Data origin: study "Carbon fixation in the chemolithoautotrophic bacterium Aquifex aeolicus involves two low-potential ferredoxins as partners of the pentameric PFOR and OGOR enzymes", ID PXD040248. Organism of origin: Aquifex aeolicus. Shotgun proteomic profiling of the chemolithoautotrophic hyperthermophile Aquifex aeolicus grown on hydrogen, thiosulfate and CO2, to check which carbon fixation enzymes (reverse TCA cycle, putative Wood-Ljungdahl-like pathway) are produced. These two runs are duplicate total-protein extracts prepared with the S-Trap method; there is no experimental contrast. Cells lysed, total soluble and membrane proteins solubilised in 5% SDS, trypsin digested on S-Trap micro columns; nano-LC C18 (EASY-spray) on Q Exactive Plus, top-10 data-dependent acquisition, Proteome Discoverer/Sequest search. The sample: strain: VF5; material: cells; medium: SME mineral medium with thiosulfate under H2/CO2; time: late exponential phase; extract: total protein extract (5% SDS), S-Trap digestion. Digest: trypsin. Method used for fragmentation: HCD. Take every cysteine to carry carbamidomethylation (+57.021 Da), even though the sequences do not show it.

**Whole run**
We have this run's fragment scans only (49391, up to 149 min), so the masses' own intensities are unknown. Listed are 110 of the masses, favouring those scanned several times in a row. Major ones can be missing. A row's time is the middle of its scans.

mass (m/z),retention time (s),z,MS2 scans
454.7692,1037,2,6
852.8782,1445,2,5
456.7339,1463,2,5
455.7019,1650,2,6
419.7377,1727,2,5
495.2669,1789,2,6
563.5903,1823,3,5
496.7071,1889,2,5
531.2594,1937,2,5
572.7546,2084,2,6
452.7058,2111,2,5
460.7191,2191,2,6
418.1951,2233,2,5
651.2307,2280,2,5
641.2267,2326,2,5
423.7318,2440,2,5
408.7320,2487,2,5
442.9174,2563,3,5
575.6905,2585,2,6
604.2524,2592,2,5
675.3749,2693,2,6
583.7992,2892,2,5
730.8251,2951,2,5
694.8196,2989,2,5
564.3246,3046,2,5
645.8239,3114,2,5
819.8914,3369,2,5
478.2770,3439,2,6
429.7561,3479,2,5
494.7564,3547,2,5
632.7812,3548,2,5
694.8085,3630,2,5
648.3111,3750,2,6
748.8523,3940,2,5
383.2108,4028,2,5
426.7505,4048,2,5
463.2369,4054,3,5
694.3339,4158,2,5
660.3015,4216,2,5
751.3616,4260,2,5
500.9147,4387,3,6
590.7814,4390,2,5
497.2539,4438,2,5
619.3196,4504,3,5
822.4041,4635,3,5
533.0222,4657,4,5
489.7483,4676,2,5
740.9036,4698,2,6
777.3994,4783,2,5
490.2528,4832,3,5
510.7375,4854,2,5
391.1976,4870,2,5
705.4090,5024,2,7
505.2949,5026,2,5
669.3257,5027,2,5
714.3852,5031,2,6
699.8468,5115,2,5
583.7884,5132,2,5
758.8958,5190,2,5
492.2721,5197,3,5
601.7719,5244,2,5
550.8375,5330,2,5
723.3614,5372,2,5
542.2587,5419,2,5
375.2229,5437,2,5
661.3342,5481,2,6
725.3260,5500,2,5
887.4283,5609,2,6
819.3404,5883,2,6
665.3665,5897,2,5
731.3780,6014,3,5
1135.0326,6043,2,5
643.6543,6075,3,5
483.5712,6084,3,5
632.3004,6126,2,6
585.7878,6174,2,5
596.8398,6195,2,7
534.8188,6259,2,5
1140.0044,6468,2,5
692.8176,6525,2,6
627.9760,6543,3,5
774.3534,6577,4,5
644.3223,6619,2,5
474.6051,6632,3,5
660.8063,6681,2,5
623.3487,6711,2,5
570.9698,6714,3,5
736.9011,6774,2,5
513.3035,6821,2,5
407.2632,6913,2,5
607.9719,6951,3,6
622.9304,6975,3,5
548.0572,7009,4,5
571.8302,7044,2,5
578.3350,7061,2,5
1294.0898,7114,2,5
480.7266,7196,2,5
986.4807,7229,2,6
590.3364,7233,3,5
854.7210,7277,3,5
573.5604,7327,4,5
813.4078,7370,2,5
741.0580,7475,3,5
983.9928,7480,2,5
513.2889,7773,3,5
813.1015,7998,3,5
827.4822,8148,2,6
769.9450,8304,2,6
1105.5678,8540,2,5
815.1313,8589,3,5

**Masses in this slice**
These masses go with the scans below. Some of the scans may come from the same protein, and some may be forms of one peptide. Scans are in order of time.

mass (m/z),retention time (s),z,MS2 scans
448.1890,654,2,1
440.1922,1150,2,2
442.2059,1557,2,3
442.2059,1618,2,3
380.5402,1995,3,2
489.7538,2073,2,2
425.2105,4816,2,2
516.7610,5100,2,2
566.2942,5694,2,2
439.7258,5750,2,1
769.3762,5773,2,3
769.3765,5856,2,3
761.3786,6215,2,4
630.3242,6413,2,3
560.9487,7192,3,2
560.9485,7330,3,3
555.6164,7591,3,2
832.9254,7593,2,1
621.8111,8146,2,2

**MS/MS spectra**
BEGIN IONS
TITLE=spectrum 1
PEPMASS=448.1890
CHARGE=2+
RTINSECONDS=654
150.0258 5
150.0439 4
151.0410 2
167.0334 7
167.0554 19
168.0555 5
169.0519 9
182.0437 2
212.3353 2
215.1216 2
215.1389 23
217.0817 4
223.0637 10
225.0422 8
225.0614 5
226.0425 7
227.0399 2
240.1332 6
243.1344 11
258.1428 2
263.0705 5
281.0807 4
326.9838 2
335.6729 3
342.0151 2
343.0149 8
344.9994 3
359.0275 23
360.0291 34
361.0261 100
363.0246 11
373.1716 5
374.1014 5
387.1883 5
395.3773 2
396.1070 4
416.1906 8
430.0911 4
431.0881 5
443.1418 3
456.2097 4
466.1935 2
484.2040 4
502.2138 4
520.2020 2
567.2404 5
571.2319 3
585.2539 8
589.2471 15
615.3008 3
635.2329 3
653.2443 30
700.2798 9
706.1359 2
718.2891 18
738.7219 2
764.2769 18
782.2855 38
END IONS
Interpretation: IEKEDM[Oxidation]D
Confidence: 95%
Identified fragments:
y2 281.0807
y3 396.1070
y5 653.2443
y6 782.2855
b2 243.1344
b5 615.3008
y2-CH4SO 217.0817
y2-H2O 263.0705
y5-CH4SO 589.2471
y5-H2O 635.2329
y6-CH4SO 718.2891
y6-H2O 764.2769
a2 215.1389
precursor-CH4SO(2+) 416.1906
internal KED 373.1716
internal EKE 387.1883
internal EKED 502.2138

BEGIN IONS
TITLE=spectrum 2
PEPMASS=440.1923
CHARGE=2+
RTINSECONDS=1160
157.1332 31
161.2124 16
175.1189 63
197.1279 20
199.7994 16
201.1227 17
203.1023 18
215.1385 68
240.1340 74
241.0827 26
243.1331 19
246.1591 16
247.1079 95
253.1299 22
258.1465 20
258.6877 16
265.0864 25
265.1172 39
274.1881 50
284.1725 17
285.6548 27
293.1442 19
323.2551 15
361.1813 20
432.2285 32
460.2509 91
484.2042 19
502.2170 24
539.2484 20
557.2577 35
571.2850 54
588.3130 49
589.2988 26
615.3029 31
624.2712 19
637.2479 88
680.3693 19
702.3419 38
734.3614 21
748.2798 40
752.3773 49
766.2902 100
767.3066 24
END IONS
Against scan 1, this peptide measures about 15.99 Da lighter. Recurring here: scan 1's b2 and b5. Moved by the same mass: that scan's y2 to 265.0864, y5 to 637.2479, y6 to 766.2902.
Interpretation: IEKEDMD
Confidence: 80%
Lower-ranked matches: another sequence or form (20%)
Identified fragments:
y2 265.0864
y5 637.2479
y6 766.2902
b2 243.1331
b5 615.3029
y6-H2O 748.2798
a2 215.1385

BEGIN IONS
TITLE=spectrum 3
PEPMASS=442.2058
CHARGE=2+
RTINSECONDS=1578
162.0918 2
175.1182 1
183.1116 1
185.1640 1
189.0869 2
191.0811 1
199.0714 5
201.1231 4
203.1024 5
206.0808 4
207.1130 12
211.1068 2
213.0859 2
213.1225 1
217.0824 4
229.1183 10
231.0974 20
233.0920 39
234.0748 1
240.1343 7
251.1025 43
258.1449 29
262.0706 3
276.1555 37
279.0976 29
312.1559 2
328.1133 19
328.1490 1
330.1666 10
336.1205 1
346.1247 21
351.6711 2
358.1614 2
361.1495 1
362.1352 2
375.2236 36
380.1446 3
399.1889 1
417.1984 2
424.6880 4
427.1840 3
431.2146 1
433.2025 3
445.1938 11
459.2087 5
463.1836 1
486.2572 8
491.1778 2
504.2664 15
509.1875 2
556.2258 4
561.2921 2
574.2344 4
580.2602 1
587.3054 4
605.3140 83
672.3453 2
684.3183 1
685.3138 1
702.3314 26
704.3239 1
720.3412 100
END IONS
Interpretation: YDTEVEK
Confidence: 99%
Identified fragments:
y2 276.1555
y3 375.2236
y4 504.2664
y5 605.3140
y6 720.3412
b2 279.0976
b3 380.1446
b4 509.1875
y2-H2O 258.1449
y4-H2O 486.2572
y5-H2O 587.3054
y6-H2O 702.3314
y6-H2O(2+) 351.6711
b3-H2O 362.1352
b4-H2O 491.1778
a2 251.1025
precursor-H2O(2+) 433.2025
internal DT-CO 189.0869
internal DT-H2O 199.0714
internal EV-CO 201.1231
internal TE-CO 203.1024
internal EV-H2O 211.1068
internal TE-H2O 213.0859
internal DT 217.0824
internal EV 229.1183
internal TE 231.0974
internal TEV-H2O 312.1559
internal DTE-H2O 328.1133
internal TEV 330.1666
internal DTE 346.1247
internal EVE 358.1614
internal DTEV 445.1938
internal TEVE 459.2087

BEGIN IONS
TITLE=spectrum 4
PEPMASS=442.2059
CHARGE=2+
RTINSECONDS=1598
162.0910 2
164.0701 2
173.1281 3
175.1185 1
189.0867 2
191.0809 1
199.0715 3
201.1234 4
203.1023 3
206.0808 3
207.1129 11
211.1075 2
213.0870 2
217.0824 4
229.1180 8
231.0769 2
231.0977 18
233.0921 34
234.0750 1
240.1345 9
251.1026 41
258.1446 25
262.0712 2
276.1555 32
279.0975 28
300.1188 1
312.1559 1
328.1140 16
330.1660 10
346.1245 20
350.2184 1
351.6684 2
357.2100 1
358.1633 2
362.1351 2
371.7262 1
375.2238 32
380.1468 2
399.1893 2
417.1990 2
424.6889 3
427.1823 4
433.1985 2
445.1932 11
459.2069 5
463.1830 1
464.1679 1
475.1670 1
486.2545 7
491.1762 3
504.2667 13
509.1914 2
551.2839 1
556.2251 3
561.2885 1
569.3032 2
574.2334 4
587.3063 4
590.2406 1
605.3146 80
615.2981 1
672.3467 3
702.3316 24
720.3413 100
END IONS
Same precursor as scan 3 and at about the same time. Shared peaks include scan 3's b2, b3, b4, y2, y3, y4, y5 and y6.
Interpretation: YDTEVEK
Confidence: 99%
Identified fragments:
y2 276.1555
y3 375.2238
y4 504.2667
y5 605.3146
y6 720.3413
b2 279.0975
b3 380.1468
b4 509.1914
y2-H2O 258.1446
y3-H2O 357.2100
y4-H2O 486.2545
y5-H2O 587.3063
y6-H2O 702.3316
y6-H2O(2+) 351.6684
b3-H2O 362.1351
b4-H2O 491.1762
b5-H2O 590.2406
a2 251.1026
precursor-H2O(2+) 433.1985
internal DT-CO 189.0867
internal DT-H2O 199.0715
internal EV-CO 201.1234
internal TE-CO 203.1023
internal EV-H2O 211.1075
internal TE-H2O 213.0870
internal DT 217.0824
internal EV 229.1180
internal TE 231.0977
internal TEV-H2O 312.1559
internal DTE-H2O 328.1140
internal TEV 330.1660
internal DTE 346.1245
internal EVE 358.1633
internal DTEV 445.1932
internal TEVE 459.2069

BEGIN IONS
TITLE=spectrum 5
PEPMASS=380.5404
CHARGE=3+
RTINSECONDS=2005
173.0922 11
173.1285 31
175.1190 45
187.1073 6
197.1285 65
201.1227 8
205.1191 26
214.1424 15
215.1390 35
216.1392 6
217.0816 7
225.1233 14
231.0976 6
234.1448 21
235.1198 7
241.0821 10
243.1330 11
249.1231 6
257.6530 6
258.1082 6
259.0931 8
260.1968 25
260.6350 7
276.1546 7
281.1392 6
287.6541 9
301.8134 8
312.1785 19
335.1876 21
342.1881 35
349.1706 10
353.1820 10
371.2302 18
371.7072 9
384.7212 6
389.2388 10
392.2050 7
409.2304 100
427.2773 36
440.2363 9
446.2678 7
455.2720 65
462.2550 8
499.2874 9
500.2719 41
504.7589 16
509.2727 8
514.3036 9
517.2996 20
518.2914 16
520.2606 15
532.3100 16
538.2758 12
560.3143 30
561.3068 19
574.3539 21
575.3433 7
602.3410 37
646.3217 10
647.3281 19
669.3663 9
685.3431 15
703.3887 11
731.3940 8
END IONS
Interpretation: RQGIFEPHR
Confidence: 99%
Identified fragments:
y1 175.1190
y2 312.1785
y3 409.2304
y3(2+) 205.1191
y4 538.2758
y5 685.3431
b3 342.1881
b4 455.2720
b5 602.3410
y3-NH3 392.2050
y4-H2O 520.2606
y4-H2O(2+) 260.6350
a4 427.2773

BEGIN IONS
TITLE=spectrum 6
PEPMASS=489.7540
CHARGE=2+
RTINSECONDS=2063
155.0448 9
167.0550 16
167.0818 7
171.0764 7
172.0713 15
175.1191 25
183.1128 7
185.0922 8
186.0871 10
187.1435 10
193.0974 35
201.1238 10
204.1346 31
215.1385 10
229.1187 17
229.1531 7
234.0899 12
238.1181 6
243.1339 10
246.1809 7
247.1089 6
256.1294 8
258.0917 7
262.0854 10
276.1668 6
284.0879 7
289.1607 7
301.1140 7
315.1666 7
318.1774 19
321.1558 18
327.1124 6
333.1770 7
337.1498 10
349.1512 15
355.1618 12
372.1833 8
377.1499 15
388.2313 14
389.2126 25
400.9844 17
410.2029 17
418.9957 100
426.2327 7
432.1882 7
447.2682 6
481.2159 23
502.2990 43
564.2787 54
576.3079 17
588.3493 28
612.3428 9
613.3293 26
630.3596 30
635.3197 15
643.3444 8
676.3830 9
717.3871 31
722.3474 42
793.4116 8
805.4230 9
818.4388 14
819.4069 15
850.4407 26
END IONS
Interpretation: GAGYQLANGK
Confidence: 99%
Identified fragments:
y2 204.1346
y3 318.1774
y4 389.2126
y5 502.2990
y6 630.3596
y7 793.4116
y8 850.4407
b3 186.0871
b4 349.1512
y4-NH3 372.1833
y6-NH3 613.3293
a4 321.1558

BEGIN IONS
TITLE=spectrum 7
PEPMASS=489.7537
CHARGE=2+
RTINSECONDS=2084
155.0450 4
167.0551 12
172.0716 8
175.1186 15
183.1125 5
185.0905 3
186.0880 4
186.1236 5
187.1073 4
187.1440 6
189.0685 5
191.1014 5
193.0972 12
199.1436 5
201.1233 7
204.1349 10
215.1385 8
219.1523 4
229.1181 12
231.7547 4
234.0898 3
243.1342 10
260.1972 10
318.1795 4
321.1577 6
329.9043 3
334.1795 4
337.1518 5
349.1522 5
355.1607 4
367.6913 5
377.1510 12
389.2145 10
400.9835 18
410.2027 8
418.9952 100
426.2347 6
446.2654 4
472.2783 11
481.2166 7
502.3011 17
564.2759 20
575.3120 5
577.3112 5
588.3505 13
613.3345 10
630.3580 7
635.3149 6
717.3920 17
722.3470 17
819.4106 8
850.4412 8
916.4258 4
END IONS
Same precursor as scan 6 and at about the same time. The peaks in common include scan 6's b3, b4, y2, y3, y4, y5, y6 and y8.
Interpretation: GAGYQLANGK
Confidence: 99%
Identified fragments:
y2 204.1349
y3 318.1795
y4 389.2145
y5 502.3011
y6 630.3580
y8 850.4412
b3 186.0880
b4 349.1522
y2-H2O 186.1236
y2-NH3 187.1073
y6-NH3 613.3345
a4 321.1577

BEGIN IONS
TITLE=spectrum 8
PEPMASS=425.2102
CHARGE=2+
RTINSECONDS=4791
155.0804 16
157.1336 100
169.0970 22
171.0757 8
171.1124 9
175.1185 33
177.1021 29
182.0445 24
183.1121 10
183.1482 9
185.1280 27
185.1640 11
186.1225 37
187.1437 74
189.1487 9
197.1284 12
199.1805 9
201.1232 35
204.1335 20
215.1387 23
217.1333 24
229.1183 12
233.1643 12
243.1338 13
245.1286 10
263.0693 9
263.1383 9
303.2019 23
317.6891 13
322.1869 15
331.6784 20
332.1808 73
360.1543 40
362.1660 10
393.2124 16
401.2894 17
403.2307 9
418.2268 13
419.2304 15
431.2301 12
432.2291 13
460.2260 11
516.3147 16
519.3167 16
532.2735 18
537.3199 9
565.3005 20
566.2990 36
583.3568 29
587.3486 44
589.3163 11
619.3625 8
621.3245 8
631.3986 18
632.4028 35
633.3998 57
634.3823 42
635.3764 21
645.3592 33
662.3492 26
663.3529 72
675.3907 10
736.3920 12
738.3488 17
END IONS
Interpretation: DM[Oxidation]ADILR
Confidence: 60%
Lower-ranked matches: another sequence or form (40%)
Identified fragments:
y1 175.1185
y3 401.2894
y4 516.3147
y5 587.3486
b2 263.0693
precursor-CH4SO(2+) 393.2124

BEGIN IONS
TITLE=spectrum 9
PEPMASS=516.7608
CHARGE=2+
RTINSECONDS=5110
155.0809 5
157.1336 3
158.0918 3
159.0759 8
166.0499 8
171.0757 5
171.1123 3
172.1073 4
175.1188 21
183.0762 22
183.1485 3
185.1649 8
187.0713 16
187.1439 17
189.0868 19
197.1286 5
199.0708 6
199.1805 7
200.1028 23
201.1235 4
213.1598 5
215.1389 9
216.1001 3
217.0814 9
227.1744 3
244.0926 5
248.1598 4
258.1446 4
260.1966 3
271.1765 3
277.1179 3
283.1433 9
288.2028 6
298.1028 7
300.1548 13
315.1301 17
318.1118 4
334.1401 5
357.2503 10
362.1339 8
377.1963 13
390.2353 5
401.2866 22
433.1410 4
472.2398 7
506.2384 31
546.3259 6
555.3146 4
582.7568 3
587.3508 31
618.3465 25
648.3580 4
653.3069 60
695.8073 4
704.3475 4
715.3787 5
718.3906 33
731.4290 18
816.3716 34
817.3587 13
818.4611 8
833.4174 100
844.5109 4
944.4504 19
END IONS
Interpretation: AQDMADILR
Confidence: 99%
Identified fragments:
y1 175.1188
y2 288.2028
y3 401.2866
y5 587.3508
y6 718.3906
y7 833.4174
b2 200.1028
b3 315.1301
y1-NH3 158.0918
y2-NH3 271.1765
y8-NH3 944.4504
y8-H2O(2+) 472.2398
b2-NH3 183.0762
b3-NH3 298.1028
a2 172.1073
internal AD-CO 159.0759
internal AD 187.0713
internal IL-CO 199.1805
internal IL 227.1744
internal QD 244.0926
internal ADI 300.1548
internal DMA 318.1118
internal DMAD 433.1410

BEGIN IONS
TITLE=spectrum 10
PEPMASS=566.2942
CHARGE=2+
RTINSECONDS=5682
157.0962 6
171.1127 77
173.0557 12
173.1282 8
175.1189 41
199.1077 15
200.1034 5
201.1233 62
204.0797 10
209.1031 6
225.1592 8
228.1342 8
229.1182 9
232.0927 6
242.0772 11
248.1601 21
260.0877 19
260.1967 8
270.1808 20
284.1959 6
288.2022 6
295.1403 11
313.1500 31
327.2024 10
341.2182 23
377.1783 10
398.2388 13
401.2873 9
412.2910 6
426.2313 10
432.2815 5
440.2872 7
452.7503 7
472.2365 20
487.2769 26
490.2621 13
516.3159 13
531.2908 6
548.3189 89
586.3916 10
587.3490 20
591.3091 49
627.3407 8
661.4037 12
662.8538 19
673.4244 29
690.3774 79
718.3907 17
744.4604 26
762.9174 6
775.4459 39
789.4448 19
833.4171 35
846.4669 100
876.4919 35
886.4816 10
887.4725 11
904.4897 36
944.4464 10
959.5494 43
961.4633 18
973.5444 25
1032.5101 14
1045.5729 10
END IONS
Against scan 9, this peptide measures about 99.07 Da heavier. Shared peaks include that scan's y1, y2, y3, y5, y6 and y7.
Interpretation: VAQDMADILR
Confidence: 99%
Identified fragments:
y1 175.1189
y2 288.2022
y3 401.2873
y4 516.3159
y5 587.3490
y6 718.3907
y7 833.4171
y9 1032.5101
b2 171.1127
y8-NH3 944.4464
y8-H2O(2+) 472.2365

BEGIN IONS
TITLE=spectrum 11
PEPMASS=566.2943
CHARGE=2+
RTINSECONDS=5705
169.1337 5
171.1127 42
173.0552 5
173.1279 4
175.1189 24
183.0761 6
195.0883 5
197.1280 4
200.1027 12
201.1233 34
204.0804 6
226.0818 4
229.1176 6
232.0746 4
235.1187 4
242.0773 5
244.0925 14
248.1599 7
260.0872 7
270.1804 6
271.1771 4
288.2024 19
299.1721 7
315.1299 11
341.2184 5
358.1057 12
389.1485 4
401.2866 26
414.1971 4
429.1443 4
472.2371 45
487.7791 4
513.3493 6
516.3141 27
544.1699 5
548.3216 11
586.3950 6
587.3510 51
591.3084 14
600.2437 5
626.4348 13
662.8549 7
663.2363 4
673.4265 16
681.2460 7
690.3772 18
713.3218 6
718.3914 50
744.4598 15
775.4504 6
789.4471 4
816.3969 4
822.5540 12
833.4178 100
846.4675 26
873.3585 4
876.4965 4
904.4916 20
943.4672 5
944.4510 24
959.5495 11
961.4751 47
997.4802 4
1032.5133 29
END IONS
The same precursor as scan 10 and at about the same time. Recurring here: that scan's y1, y2, y3, y4, y5, y6, y7 and y9.
Interpretation: VAQDMADILR
Confidence: 99%
Identified fragments:
y1 175.1189
y2 288.2024
y3 401.2866
y4 516.3141
y5 587.3510
y6 718.3914
y7 833.4178
y8 961.4751
y9 1032.5133
b2 171.1127
b3 299.1721
b4 414.1971
y7-NH3 816.3969
y8-H2O 943.4672
y8-NH3 944.4510
y8-H2O(2+) 472.2371
a3 271.1771
internal AQ 200.1027
internal DI-CO 201.1233
internal DI 229.1176
internal QD 244.0925
internal AQD 315.1299

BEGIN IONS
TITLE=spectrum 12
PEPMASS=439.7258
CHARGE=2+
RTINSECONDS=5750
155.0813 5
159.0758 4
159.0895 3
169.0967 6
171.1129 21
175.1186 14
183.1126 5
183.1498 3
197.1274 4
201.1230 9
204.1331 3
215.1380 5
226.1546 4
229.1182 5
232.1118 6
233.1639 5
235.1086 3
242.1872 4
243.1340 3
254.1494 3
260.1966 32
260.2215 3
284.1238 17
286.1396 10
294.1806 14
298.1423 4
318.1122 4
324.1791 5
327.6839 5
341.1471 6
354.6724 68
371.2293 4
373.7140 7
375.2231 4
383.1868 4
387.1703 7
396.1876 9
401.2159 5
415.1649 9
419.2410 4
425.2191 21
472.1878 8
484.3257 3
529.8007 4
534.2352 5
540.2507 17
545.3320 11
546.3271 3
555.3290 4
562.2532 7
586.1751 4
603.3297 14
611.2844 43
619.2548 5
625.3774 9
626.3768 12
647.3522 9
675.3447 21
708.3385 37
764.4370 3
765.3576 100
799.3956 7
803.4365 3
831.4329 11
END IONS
Interpretation: IGPADMFK
Confidence: 99%
Identified fragments:
y2 294.1806
y3 425.2191
y4 540.2507
y5 611.2844
y6 708.3385
y6(2+) 354.6724
y7 765.3576
y7(2+) 383.1868
b2 171.1129
internal GP 155.0813
internal PA 169.0967
internal PAD 284.1238
internal ADM 318.1122
internal GPAD 341.1471
internal PADM 415.1649

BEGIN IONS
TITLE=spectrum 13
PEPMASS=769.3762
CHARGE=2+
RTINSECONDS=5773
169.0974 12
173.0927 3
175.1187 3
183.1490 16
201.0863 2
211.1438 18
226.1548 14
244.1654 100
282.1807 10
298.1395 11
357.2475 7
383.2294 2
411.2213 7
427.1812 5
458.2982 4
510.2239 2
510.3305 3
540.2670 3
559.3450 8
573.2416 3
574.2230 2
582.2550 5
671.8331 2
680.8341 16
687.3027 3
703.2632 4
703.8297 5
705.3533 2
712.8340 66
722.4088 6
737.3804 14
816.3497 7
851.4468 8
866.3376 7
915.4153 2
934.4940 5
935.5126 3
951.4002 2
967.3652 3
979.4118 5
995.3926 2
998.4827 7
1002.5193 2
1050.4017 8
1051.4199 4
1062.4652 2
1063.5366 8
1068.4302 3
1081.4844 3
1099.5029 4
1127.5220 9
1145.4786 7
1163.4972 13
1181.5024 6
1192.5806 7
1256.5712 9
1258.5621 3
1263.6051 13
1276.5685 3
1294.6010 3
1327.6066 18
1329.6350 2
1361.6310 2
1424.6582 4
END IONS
Interpretation: LPAEEM[Oxidation]EYTTLPK
Confidence: 99%
Identified fragments:
y2 244.1654
y3 357.2475
y4 458.2982
y5 559.3450
y6 722.4088
y7 851.4468
y8 998.4827
y9 1127.5220
y10 1256.5712
y11 1327.6066
y12 1424.6582
y12(2+) 712.8340
b2 211.1438
b3 282.1807
b4 411.2213
b5 540.2670
b6 687.3027
b7 816.3497
b8 979.4118
b10 1181.5024
b11 1294.6010
y2-H2O 226.1548
y8-CH4SO 934.4940
y9-CH4SO 1063.5366
y10-CH4SO 1192.5806
y11-CH4SO 1263.6051
y12-CH4SO(2+) 680.8341
y12-H2O(2+) 703.8297
b8-CH4SO 915.4153
b10-H2O 1163.4972
b11-H2O 1276.5685
a2 183.1490
a4 383.2294
precursor-CH4SO(2+) 737.3804
internal PA 169.0974
internal AE-CO 173.0927
internal AE 201.0863
internal PAE 298.1395
internal PAEE 427.1812
internal PAEEM[Oxidation]E 703.2632

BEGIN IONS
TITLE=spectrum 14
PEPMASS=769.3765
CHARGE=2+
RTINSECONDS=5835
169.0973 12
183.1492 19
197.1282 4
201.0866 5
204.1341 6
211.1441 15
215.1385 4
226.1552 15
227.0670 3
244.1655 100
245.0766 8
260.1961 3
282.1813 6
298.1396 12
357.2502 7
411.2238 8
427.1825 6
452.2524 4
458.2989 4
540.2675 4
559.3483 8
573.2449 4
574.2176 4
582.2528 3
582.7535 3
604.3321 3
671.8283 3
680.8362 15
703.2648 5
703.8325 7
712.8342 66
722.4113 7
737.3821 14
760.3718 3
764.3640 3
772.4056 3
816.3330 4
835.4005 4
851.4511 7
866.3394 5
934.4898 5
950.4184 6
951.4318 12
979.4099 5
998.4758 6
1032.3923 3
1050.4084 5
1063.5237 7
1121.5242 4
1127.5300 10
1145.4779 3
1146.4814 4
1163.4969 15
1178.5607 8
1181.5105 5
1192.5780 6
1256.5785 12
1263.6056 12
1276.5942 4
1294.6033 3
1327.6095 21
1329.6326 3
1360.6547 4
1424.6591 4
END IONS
The same precursor as scan 13. Shared peaks include scan 13's y5, y6, y7, y9, y10, y11, y12 and y12(2+).
Interpretation: LPAEEM[Oxidation]EYTTLPK
Confidence: 99%
Identified fragments:
y2 244.1655
y3 357.2502
y4 458.2989
y5 559.3483
y6 722.4113
y7 851.4511
y9 1127.5300
y10 1256.5785
y11 1327.6095
y12 1424.6591
y12(2+) 712.8342
b2 211.1441
b3 282.1813
b4 411.2238
b5 540.2675
b8 979.4099
b10 1181.5105
y2-H2O 226.1552
y8-CH4SO 934.4898
y10-CH4SO 1192.5780
y11-CH4SO 1263.6056
y12-CH4SO(2+) 680.8362
y12-H2O(2+) 703.8325
b10-H2O 1163.4969
a2 183.1492
precursor-CH4SO(2+) 737.3821
precursor-H2O(2+) 760.3718
internal PA 169.0973
internal TL-H2O 197.1282
internal AE 201.0866
internal TL 215.1385
internal PAE 298.1396
internal PAEE 427.1825
internal PAEEM[Oxidation] 574.2176
internal PAEEM[Oxidation]E 703.2648

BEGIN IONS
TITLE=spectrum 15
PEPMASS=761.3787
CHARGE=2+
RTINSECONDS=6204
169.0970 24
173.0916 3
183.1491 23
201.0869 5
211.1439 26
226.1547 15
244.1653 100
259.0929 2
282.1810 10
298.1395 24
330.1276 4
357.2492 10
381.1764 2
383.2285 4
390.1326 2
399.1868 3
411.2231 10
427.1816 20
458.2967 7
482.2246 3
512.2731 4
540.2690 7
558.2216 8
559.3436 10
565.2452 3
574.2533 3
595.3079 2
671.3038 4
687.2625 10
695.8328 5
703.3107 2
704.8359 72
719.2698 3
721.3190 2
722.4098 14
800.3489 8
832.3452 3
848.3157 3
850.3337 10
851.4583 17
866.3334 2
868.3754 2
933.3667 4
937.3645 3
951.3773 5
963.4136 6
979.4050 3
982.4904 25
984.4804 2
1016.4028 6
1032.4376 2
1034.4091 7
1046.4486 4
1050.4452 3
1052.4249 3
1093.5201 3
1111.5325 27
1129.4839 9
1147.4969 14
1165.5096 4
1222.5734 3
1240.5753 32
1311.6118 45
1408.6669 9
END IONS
Against scan 13, this peptide measures about 16.00 Da lighter. The peaks in common include scan 13's b4, b5, y2, y3, y4, y5, y6 and y7. Shifted by that mass: that scan's b6 to 671.3038, b7 to 800.3489, b8 to 963.4136, b10 to 1165.5096, y8 to 982.4904.
Interpretation: LPAEEMEYTTLPK
Confidence: 99%
Identified fragments:
y2 244.1653
y3 357.2492
y4 458.2967
y5 559.3436
y6 722.4098
y7 851.4583
y8 982.4904
y9 1111.5325
y10 1240.5753
y11 1311.6118
y12 1408.6669
y12(2+) 704.8359
b2 211.1439
b3 282.1810
b4 411.2231
b5 540.2690
b6 671.3038
b7 800.3489
b8 963.4136
b10 1165.5096
y2-H2O 226.1547
y9-H2O 1093.5201
y10-H2O 1222.5734
y12-H2O(2+) 695.8328
b9-H2O 1046.4486
b10-H2O 1147.4969
a2 183.1491
a4 383.2285
a5 512.2731
internal PA 169.0970
internal AE-CO 173.0916
internal AE 201.0869
internal EE 259.0929
internal PAE 298.1395
internal AEE 330.1276
internal EEM 390.1326
internal PAEE 427.1816
internal PAEEM 558.2216
internal PAEEME 687.2625

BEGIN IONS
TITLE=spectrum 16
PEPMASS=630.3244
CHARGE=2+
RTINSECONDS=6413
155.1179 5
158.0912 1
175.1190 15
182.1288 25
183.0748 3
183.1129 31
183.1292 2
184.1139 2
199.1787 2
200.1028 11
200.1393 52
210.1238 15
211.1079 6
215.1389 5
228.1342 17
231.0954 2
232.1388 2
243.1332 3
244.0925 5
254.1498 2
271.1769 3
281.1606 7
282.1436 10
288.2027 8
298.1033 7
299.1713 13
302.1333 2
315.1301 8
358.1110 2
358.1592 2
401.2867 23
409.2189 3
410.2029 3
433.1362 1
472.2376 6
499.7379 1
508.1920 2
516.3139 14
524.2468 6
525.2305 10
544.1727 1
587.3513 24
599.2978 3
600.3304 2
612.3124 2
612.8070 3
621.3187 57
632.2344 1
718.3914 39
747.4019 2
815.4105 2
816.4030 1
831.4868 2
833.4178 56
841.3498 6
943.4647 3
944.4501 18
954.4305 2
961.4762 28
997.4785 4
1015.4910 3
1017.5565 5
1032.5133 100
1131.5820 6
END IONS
Compared with scan 11, the neutral mass is about 128.06 Da heavier. The peaks in common include that scan's y2, y3, y4, y5, y6, y7, y8 and y9. Shifted by that mass: that scan's b2 to 299.1713 (b3 here).
Interpretation: QVAQDMADILR
Confidence: 99%
Identified fragments:
y1 175.1190
y2 288.2027
y3 401.2867
y4 516.3139
y5 587.3513
y6 718.3914
y7 833.4178
y8 961.4762
y9 1032.5133
y10 1131.5820
b2 228.1342
b3 299.1713
y1-NH3 158.0912
y7-H2O 815.4105
y8-H2O 943.4647
y8-NH3 944.4501
y8-H2O(2+) 472.2376
y9-NH3 1015.4910
b2-H2O 210.1238
b2-NH3 211.1079
b3-H2O 281.1606
b3-NH3 282.1436
b4-H2O 409.2189
b4-NH3 410.2029
b5-H2O 524.2468
b5-NH3 525.2305
b8-H2O 841.3498
b9-H2O 954.4305
a2 200.1393
a3 271.1769
precursor-H2O(2+) 621.3187
internal AQ 200.1028
internal QD 244.0925
internal AQD 315.1301
internal DMAD 433.1362

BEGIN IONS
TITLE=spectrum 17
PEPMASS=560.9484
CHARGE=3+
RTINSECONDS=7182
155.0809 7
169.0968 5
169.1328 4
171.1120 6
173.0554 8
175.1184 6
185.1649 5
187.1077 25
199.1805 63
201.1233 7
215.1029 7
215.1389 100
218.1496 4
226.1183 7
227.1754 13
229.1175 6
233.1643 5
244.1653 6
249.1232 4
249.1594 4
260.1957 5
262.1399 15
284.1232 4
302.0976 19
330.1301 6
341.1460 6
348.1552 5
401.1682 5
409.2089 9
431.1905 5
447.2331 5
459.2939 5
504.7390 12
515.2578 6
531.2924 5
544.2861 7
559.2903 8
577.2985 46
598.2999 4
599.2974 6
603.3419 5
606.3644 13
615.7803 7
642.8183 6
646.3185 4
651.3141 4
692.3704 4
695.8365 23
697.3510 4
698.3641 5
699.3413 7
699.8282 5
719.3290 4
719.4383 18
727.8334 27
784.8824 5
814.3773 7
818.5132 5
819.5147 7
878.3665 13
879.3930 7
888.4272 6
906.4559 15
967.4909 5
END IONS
Interpretation: LIGPADM[Oxidation]FKDPAFDK
Confidence: 90%
Identified fragments:
y2 262.1399
y3 409.2089
y5 577.2985
y8 967.4909
y13(2+) 727.8334
b2 227.1754
y5-H2O 559.2903
y13-CH4SO(2+) 695.8365
y13-NH3(2+) 719.3290
a2 199.1805
internal GPA 226.1183
internal PAD 284.1232
internal GPAD 341.1460
internal DPAF 431.1905

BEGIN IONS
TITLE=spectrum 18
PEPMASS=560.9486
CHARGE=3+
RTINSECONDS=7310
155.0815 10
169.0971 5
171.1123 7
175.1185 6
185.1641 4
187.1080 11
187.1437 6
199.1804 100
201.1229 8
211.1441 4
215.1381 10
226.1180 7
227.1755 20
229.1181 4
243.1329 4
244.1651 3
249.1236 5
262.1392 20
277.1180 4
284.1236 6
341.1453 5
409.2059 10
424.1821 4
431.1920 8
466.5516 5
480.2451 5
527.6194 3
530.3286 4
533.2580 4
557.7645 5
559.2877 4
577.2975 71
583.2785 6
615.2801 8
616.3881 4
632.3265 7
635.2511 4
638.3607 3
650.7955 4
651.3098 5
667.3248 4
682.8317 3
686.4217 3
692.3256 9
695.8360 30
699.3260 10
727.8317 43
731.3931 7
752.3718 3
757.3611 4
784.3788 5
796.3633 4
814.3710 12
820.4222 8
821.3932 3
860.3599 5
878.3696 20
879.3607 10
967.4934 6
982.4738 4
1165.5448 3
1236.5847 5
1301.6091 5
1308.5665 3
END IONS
The same precursor as scan 17, but 2 min later. The peaks in common include that scan's b2, y2, y3, y5, y8 and y13(2+).
Interpretation: LIGPADM[Oxidation]FKDPAFDK
Confidence: 99%
Identified fragments:
y2 262.1392
y3 409.2059
y4 480.2451
y5 577.2975
y6 692.3256
y7 820.4222
y8 967.4934
y9(2+) 557.7645
y10(2+) 615.2801
y11(2+) 650.7955
y12(2+) 699.3260
y12(3+) 466.5516
y13(2+) 727.8317
y14(2+) 784.3788
b2 227.1755
y5-H2O 559.2877
y10-CH4SO 1165.5448
y10-CH4SO(2+) 583.2785
y11-CH4SO 1236.5847
y12-CH4SO(2+) 667.3248
y13-CH4SO(2+) 695.8360
a2 199.1804
internal GP 155.0815
internal PA 169.0971
internal IG 171.1123
internal GPA 226.1180
internal PAD 284.1236
internal GPAD 341.1453
internal DPAF 431.1920

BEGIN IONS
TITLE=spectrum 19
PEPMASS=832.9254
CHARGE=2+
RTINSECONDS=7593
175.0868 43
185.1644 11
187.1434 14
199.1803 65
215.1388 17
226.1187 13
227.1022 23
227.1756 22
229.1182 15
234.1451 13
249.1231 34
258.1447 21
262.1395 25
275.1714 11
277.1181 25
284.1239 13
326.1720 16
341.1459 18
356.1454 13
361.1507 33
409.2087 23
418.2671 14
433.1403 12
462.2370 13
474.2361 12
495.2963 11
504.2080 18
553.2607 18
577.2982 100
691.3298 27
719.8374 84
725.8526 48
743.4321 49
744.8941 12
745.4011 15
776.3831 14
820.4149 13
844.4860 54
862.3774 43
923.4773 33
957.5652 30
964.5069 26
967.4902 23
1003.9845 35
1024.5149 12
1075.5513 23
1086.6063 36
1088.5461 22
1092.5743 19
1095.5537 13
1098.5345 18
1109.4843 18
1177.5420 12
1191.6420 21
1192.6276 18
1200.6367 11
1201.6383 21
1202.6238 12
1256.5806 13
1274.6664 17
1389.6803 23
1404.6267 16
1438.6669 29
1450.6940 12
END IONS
Compared with scan 17, the neutral mass is about 15.99 Da lighter. Shared peaks include scan 17's b2, y2, y3, y5 and y8. Shifted by that mass, divided by the ion's charge: that scan's y13(2+) to 719.8374.
Interpretation: LIGPADMFKDPAFDK
Confidence: 99%
Identified fragments:
y2 262.1395
y3 409.2087
y5 577.2982
y7 820.4149
y8 967.4902
y9 1098.5345
y12(2+) 691.3298
y13 1438.6669
y13(2+) 719.8374
y14(2+) 776.3831
b2 227.1756
b10 1088.5461
y4-H2O 462.2370
a2 199.1803
internal GPA 226.1187
internal PAD 284.1239
internal GPAD 341.1459

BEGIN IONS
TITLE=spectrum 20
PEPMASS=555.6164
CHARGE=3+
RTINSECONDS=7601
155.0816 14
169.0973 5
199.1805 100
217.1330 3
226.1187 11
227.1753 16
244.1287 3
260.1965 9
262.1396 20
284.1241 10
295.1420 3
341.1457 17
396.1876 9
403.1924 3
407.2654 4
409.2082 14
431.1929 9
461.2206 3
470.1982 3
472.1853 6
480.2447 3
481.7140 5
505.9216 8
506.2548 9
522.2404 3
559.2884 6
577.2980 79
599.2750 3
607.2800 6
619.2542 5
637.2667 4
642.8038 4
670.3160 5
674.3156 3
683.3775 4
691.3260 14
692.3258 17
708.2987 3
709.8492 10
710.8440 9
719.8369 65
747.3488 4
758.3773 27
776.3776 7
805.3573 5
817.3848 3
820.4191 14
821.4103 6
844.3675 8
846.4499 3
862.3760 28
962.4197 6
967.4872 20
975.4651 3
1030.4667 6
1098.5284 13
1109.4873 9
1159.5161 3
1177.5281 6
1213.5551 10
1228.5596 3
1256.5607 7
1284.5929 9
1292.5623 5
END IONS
The same neutral mass as scan 19, at another charge and at about the same time. Shared peaks include scan 19's y3, y5, y7, y8, y9, y12(2+), y13(2+) and y14(2+).
Interpretation: LIGPADMFKDPAFDK
Confidence: 99%
Identified fragments:
y2 262.1396
y3 409.2082
y4 480.2447
y5 577.2980
y6 692.3258
y7 820.4191
y8 967.4872
y9 1098.5284
y10 1213.5551
y10(2+) 607.2800
y11 1284.5929
y11(2+) 642.8038
y12(2+) 691.3260
y12(3+) 461.2206
y13(2+) 719.8369
y14(2+) 776.3776
b2 227.1753
y2-H2O 244.1287
y5-H2O 559.2884
y6-H2O 674.3156
a2 199.1805
internal GP 155.0816
internal PA 169.0973
internal GPA 226.1187
internal PAD 284.1241
internal GPAD 341.1457
internal DPAF 431.1929
internal DMFK 522.2404

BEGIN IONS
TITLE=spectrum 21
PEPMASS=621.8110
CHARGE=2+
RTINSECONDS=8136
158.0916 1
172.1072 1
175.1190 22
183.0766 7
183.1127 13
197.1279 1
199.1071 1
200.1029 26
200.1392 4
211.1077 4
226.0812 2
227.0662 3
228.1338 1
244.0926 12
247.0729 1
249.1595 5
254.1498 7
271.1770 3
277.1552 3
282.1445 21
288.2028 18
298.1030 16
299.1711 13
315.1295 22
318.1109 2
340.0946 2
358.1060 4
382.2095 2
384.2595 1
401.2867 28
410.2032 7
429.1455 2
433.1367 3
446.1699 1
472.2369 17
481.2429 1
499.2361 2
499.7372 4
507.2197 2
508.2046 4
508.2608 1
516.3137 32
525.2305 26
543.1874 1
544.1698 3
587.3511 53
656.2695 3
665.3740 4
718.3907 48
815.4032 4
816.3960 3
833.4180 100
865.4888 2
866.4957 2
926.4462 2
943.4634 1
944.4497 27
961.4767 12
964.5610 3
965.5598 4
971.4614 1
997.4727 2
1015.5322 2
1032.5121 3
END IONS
Compared with scan 16, this peptide measures about 17.03 Da lighter. The peaks in common include that scan's y2, y3, y4, y5, y6, y7, y8 and y9. Moved by the same mass: scan 16's b2 to 211.1077, b3 to 282.1445.
Interpretation: [Gln->pyro-Glu]-QVAQDMADILR
Confidence: 99%
Identified fragments:
y1 175.1190
y2 288.2028
y3 401.2867
y4 516.3137
y5 587.3511
y6 718.3907
y7 833.4180
y8 961.4767
y8(2+) 481.2429
y9 1032.5121
b2 211.1077
b3 282.1445
b4 410.2032
b5 525.2305
b6 656.2695
y1-NH3 158.0916
y2-NH3 271.1770
y3-NH3 384.2595
y7-H2O 815.4032
y7-NH3 816.3960
y8-H2O 943.4634
y8-NH3 944.4497
y8-H2O(2+) 472.2369
b5-H2O 507.2197
b5-NH3 508.2046
a2 183.1127
a3 254.1498
a4 382.2095
internal AQ-CO 172.1072
internal AQ 200.1029
internal QD 244.0926
internal DM 247.0729
internal VAQ 299.1711
internal AQD 315.1295
internal DMA 318.1109
internal DMAD 433.1367
internal AQDM 446.1699

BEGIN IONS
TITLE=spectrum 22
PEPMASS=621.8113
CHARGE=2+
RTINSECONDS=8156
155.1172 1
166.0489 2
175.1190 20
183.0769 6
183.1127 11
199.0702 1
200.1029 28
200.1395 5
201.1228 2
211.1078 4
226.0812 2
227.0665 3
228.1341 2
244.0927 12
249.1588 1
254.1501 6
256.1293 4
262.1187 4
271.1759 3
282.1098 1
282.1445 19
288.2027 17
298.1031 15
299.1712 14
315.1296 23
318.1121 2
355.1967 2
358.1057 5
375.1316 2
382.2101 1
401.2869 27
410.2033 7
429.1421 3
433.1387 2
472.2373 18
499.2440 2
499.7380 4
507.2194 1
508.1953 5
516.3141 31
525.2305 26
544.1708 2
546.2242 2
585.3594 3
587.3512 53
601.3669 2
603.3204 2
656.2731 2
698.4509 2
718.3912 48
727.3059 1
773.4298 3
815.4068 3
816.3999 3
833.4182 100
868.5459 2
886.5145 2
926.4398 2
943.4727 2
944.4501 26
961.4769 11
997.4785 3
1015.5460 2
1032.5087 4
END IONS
The same precursor as scan 21 and at about the same time. Shared peaks include that scan's y2, y3, y4, y5, y6, y7, y8 and y9.
Interpretation: [Gln->pyro-Glu]-QVAQDMADILR
Confidence: 99%
Identified fragments:
y1 175.1190
y2 288.2027
y3 401.2869
y4 516.3141
y5 587.3512
y6 718.3912
y7 833.4182
y8 961.4769
y9 1032.5087
b2 211.1078
b3 282.1445
b4 410.2033
b5 525.2305
b6 656.2731
b7 727.3059
y2-NH3 271.1759
y7-H2O 815.4068
y8-H2O 943.4727
y8-NH3 944.4501
y8-H2O(2+) 472.2373
b5-H2O 507.2194
a2 183.1127
a3 254.1501
a4 382.2101
internal AQ 200.1029
internal QD 244.0927
internal VAQ 299.1712
internal AQD 315.1296
internal DMA 318.1121
internal QDM 375.1316
internal DMAD 433.1387

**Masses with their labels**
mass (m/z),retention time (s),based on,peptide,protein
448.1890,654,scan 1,IEKEDM[Oxidation]D,fbp
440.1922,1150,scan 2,IEKEDMD (uncertain),"fbp, if the peptide is right"
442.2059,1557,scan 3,YDTEVEK,fbp
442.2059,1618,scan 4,YDTEVEK,fbp
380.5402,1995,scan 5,RQGIFEPHR,fbp
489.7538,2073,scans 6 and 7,GAGYQLANGK,fbp
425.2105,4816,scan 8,DM[Oxidation]ADILR (uncertain),"fbp, if the peptide is right"
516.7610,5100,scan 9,AQDMADILR,fbp
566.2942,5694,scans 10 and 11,VAQDMADILR,fbp
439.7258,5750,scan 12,IGPADMFK,fbp
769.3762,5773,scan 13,LPAEEM[Oxidation]EYTTLPK,fbp
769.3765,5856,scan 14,LPAEEM[Oxidation]EYTTLPK,fbp
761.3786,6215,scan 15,LPAEEMEYTTLPK,fbp
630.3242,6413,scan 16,QVAQDMADILR,fbp
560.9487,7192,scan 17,LIGPADM[Oxidation]FKDPAFDK,fbp
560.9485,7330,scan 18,LIGPADM[Oxidation]FKDPAFDK,fbp
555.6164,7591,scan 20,LIGPADMFKDPAFDK,fbp
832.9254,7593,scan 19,LIGPADMFKDPAFDK,fbp
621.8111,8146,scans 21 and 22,[Gln->pyro-Glu]-QVAQDMADILR,fbp

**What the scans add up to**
- Scans 1, 3, 4, 5, 6, 7, 9, 10, 11, 12, 13, 14, 15, 16, 17, 18, 19, 20, 21 and 22: 10 peptides of Fructose-1,6-bisphosphate aldolase/phosphatase (fbp, O67659). These scans cover residues 293-317, 320-352, 362-368 and 375-381 of its 381 residues. Scans 2 and 8 may belong here too.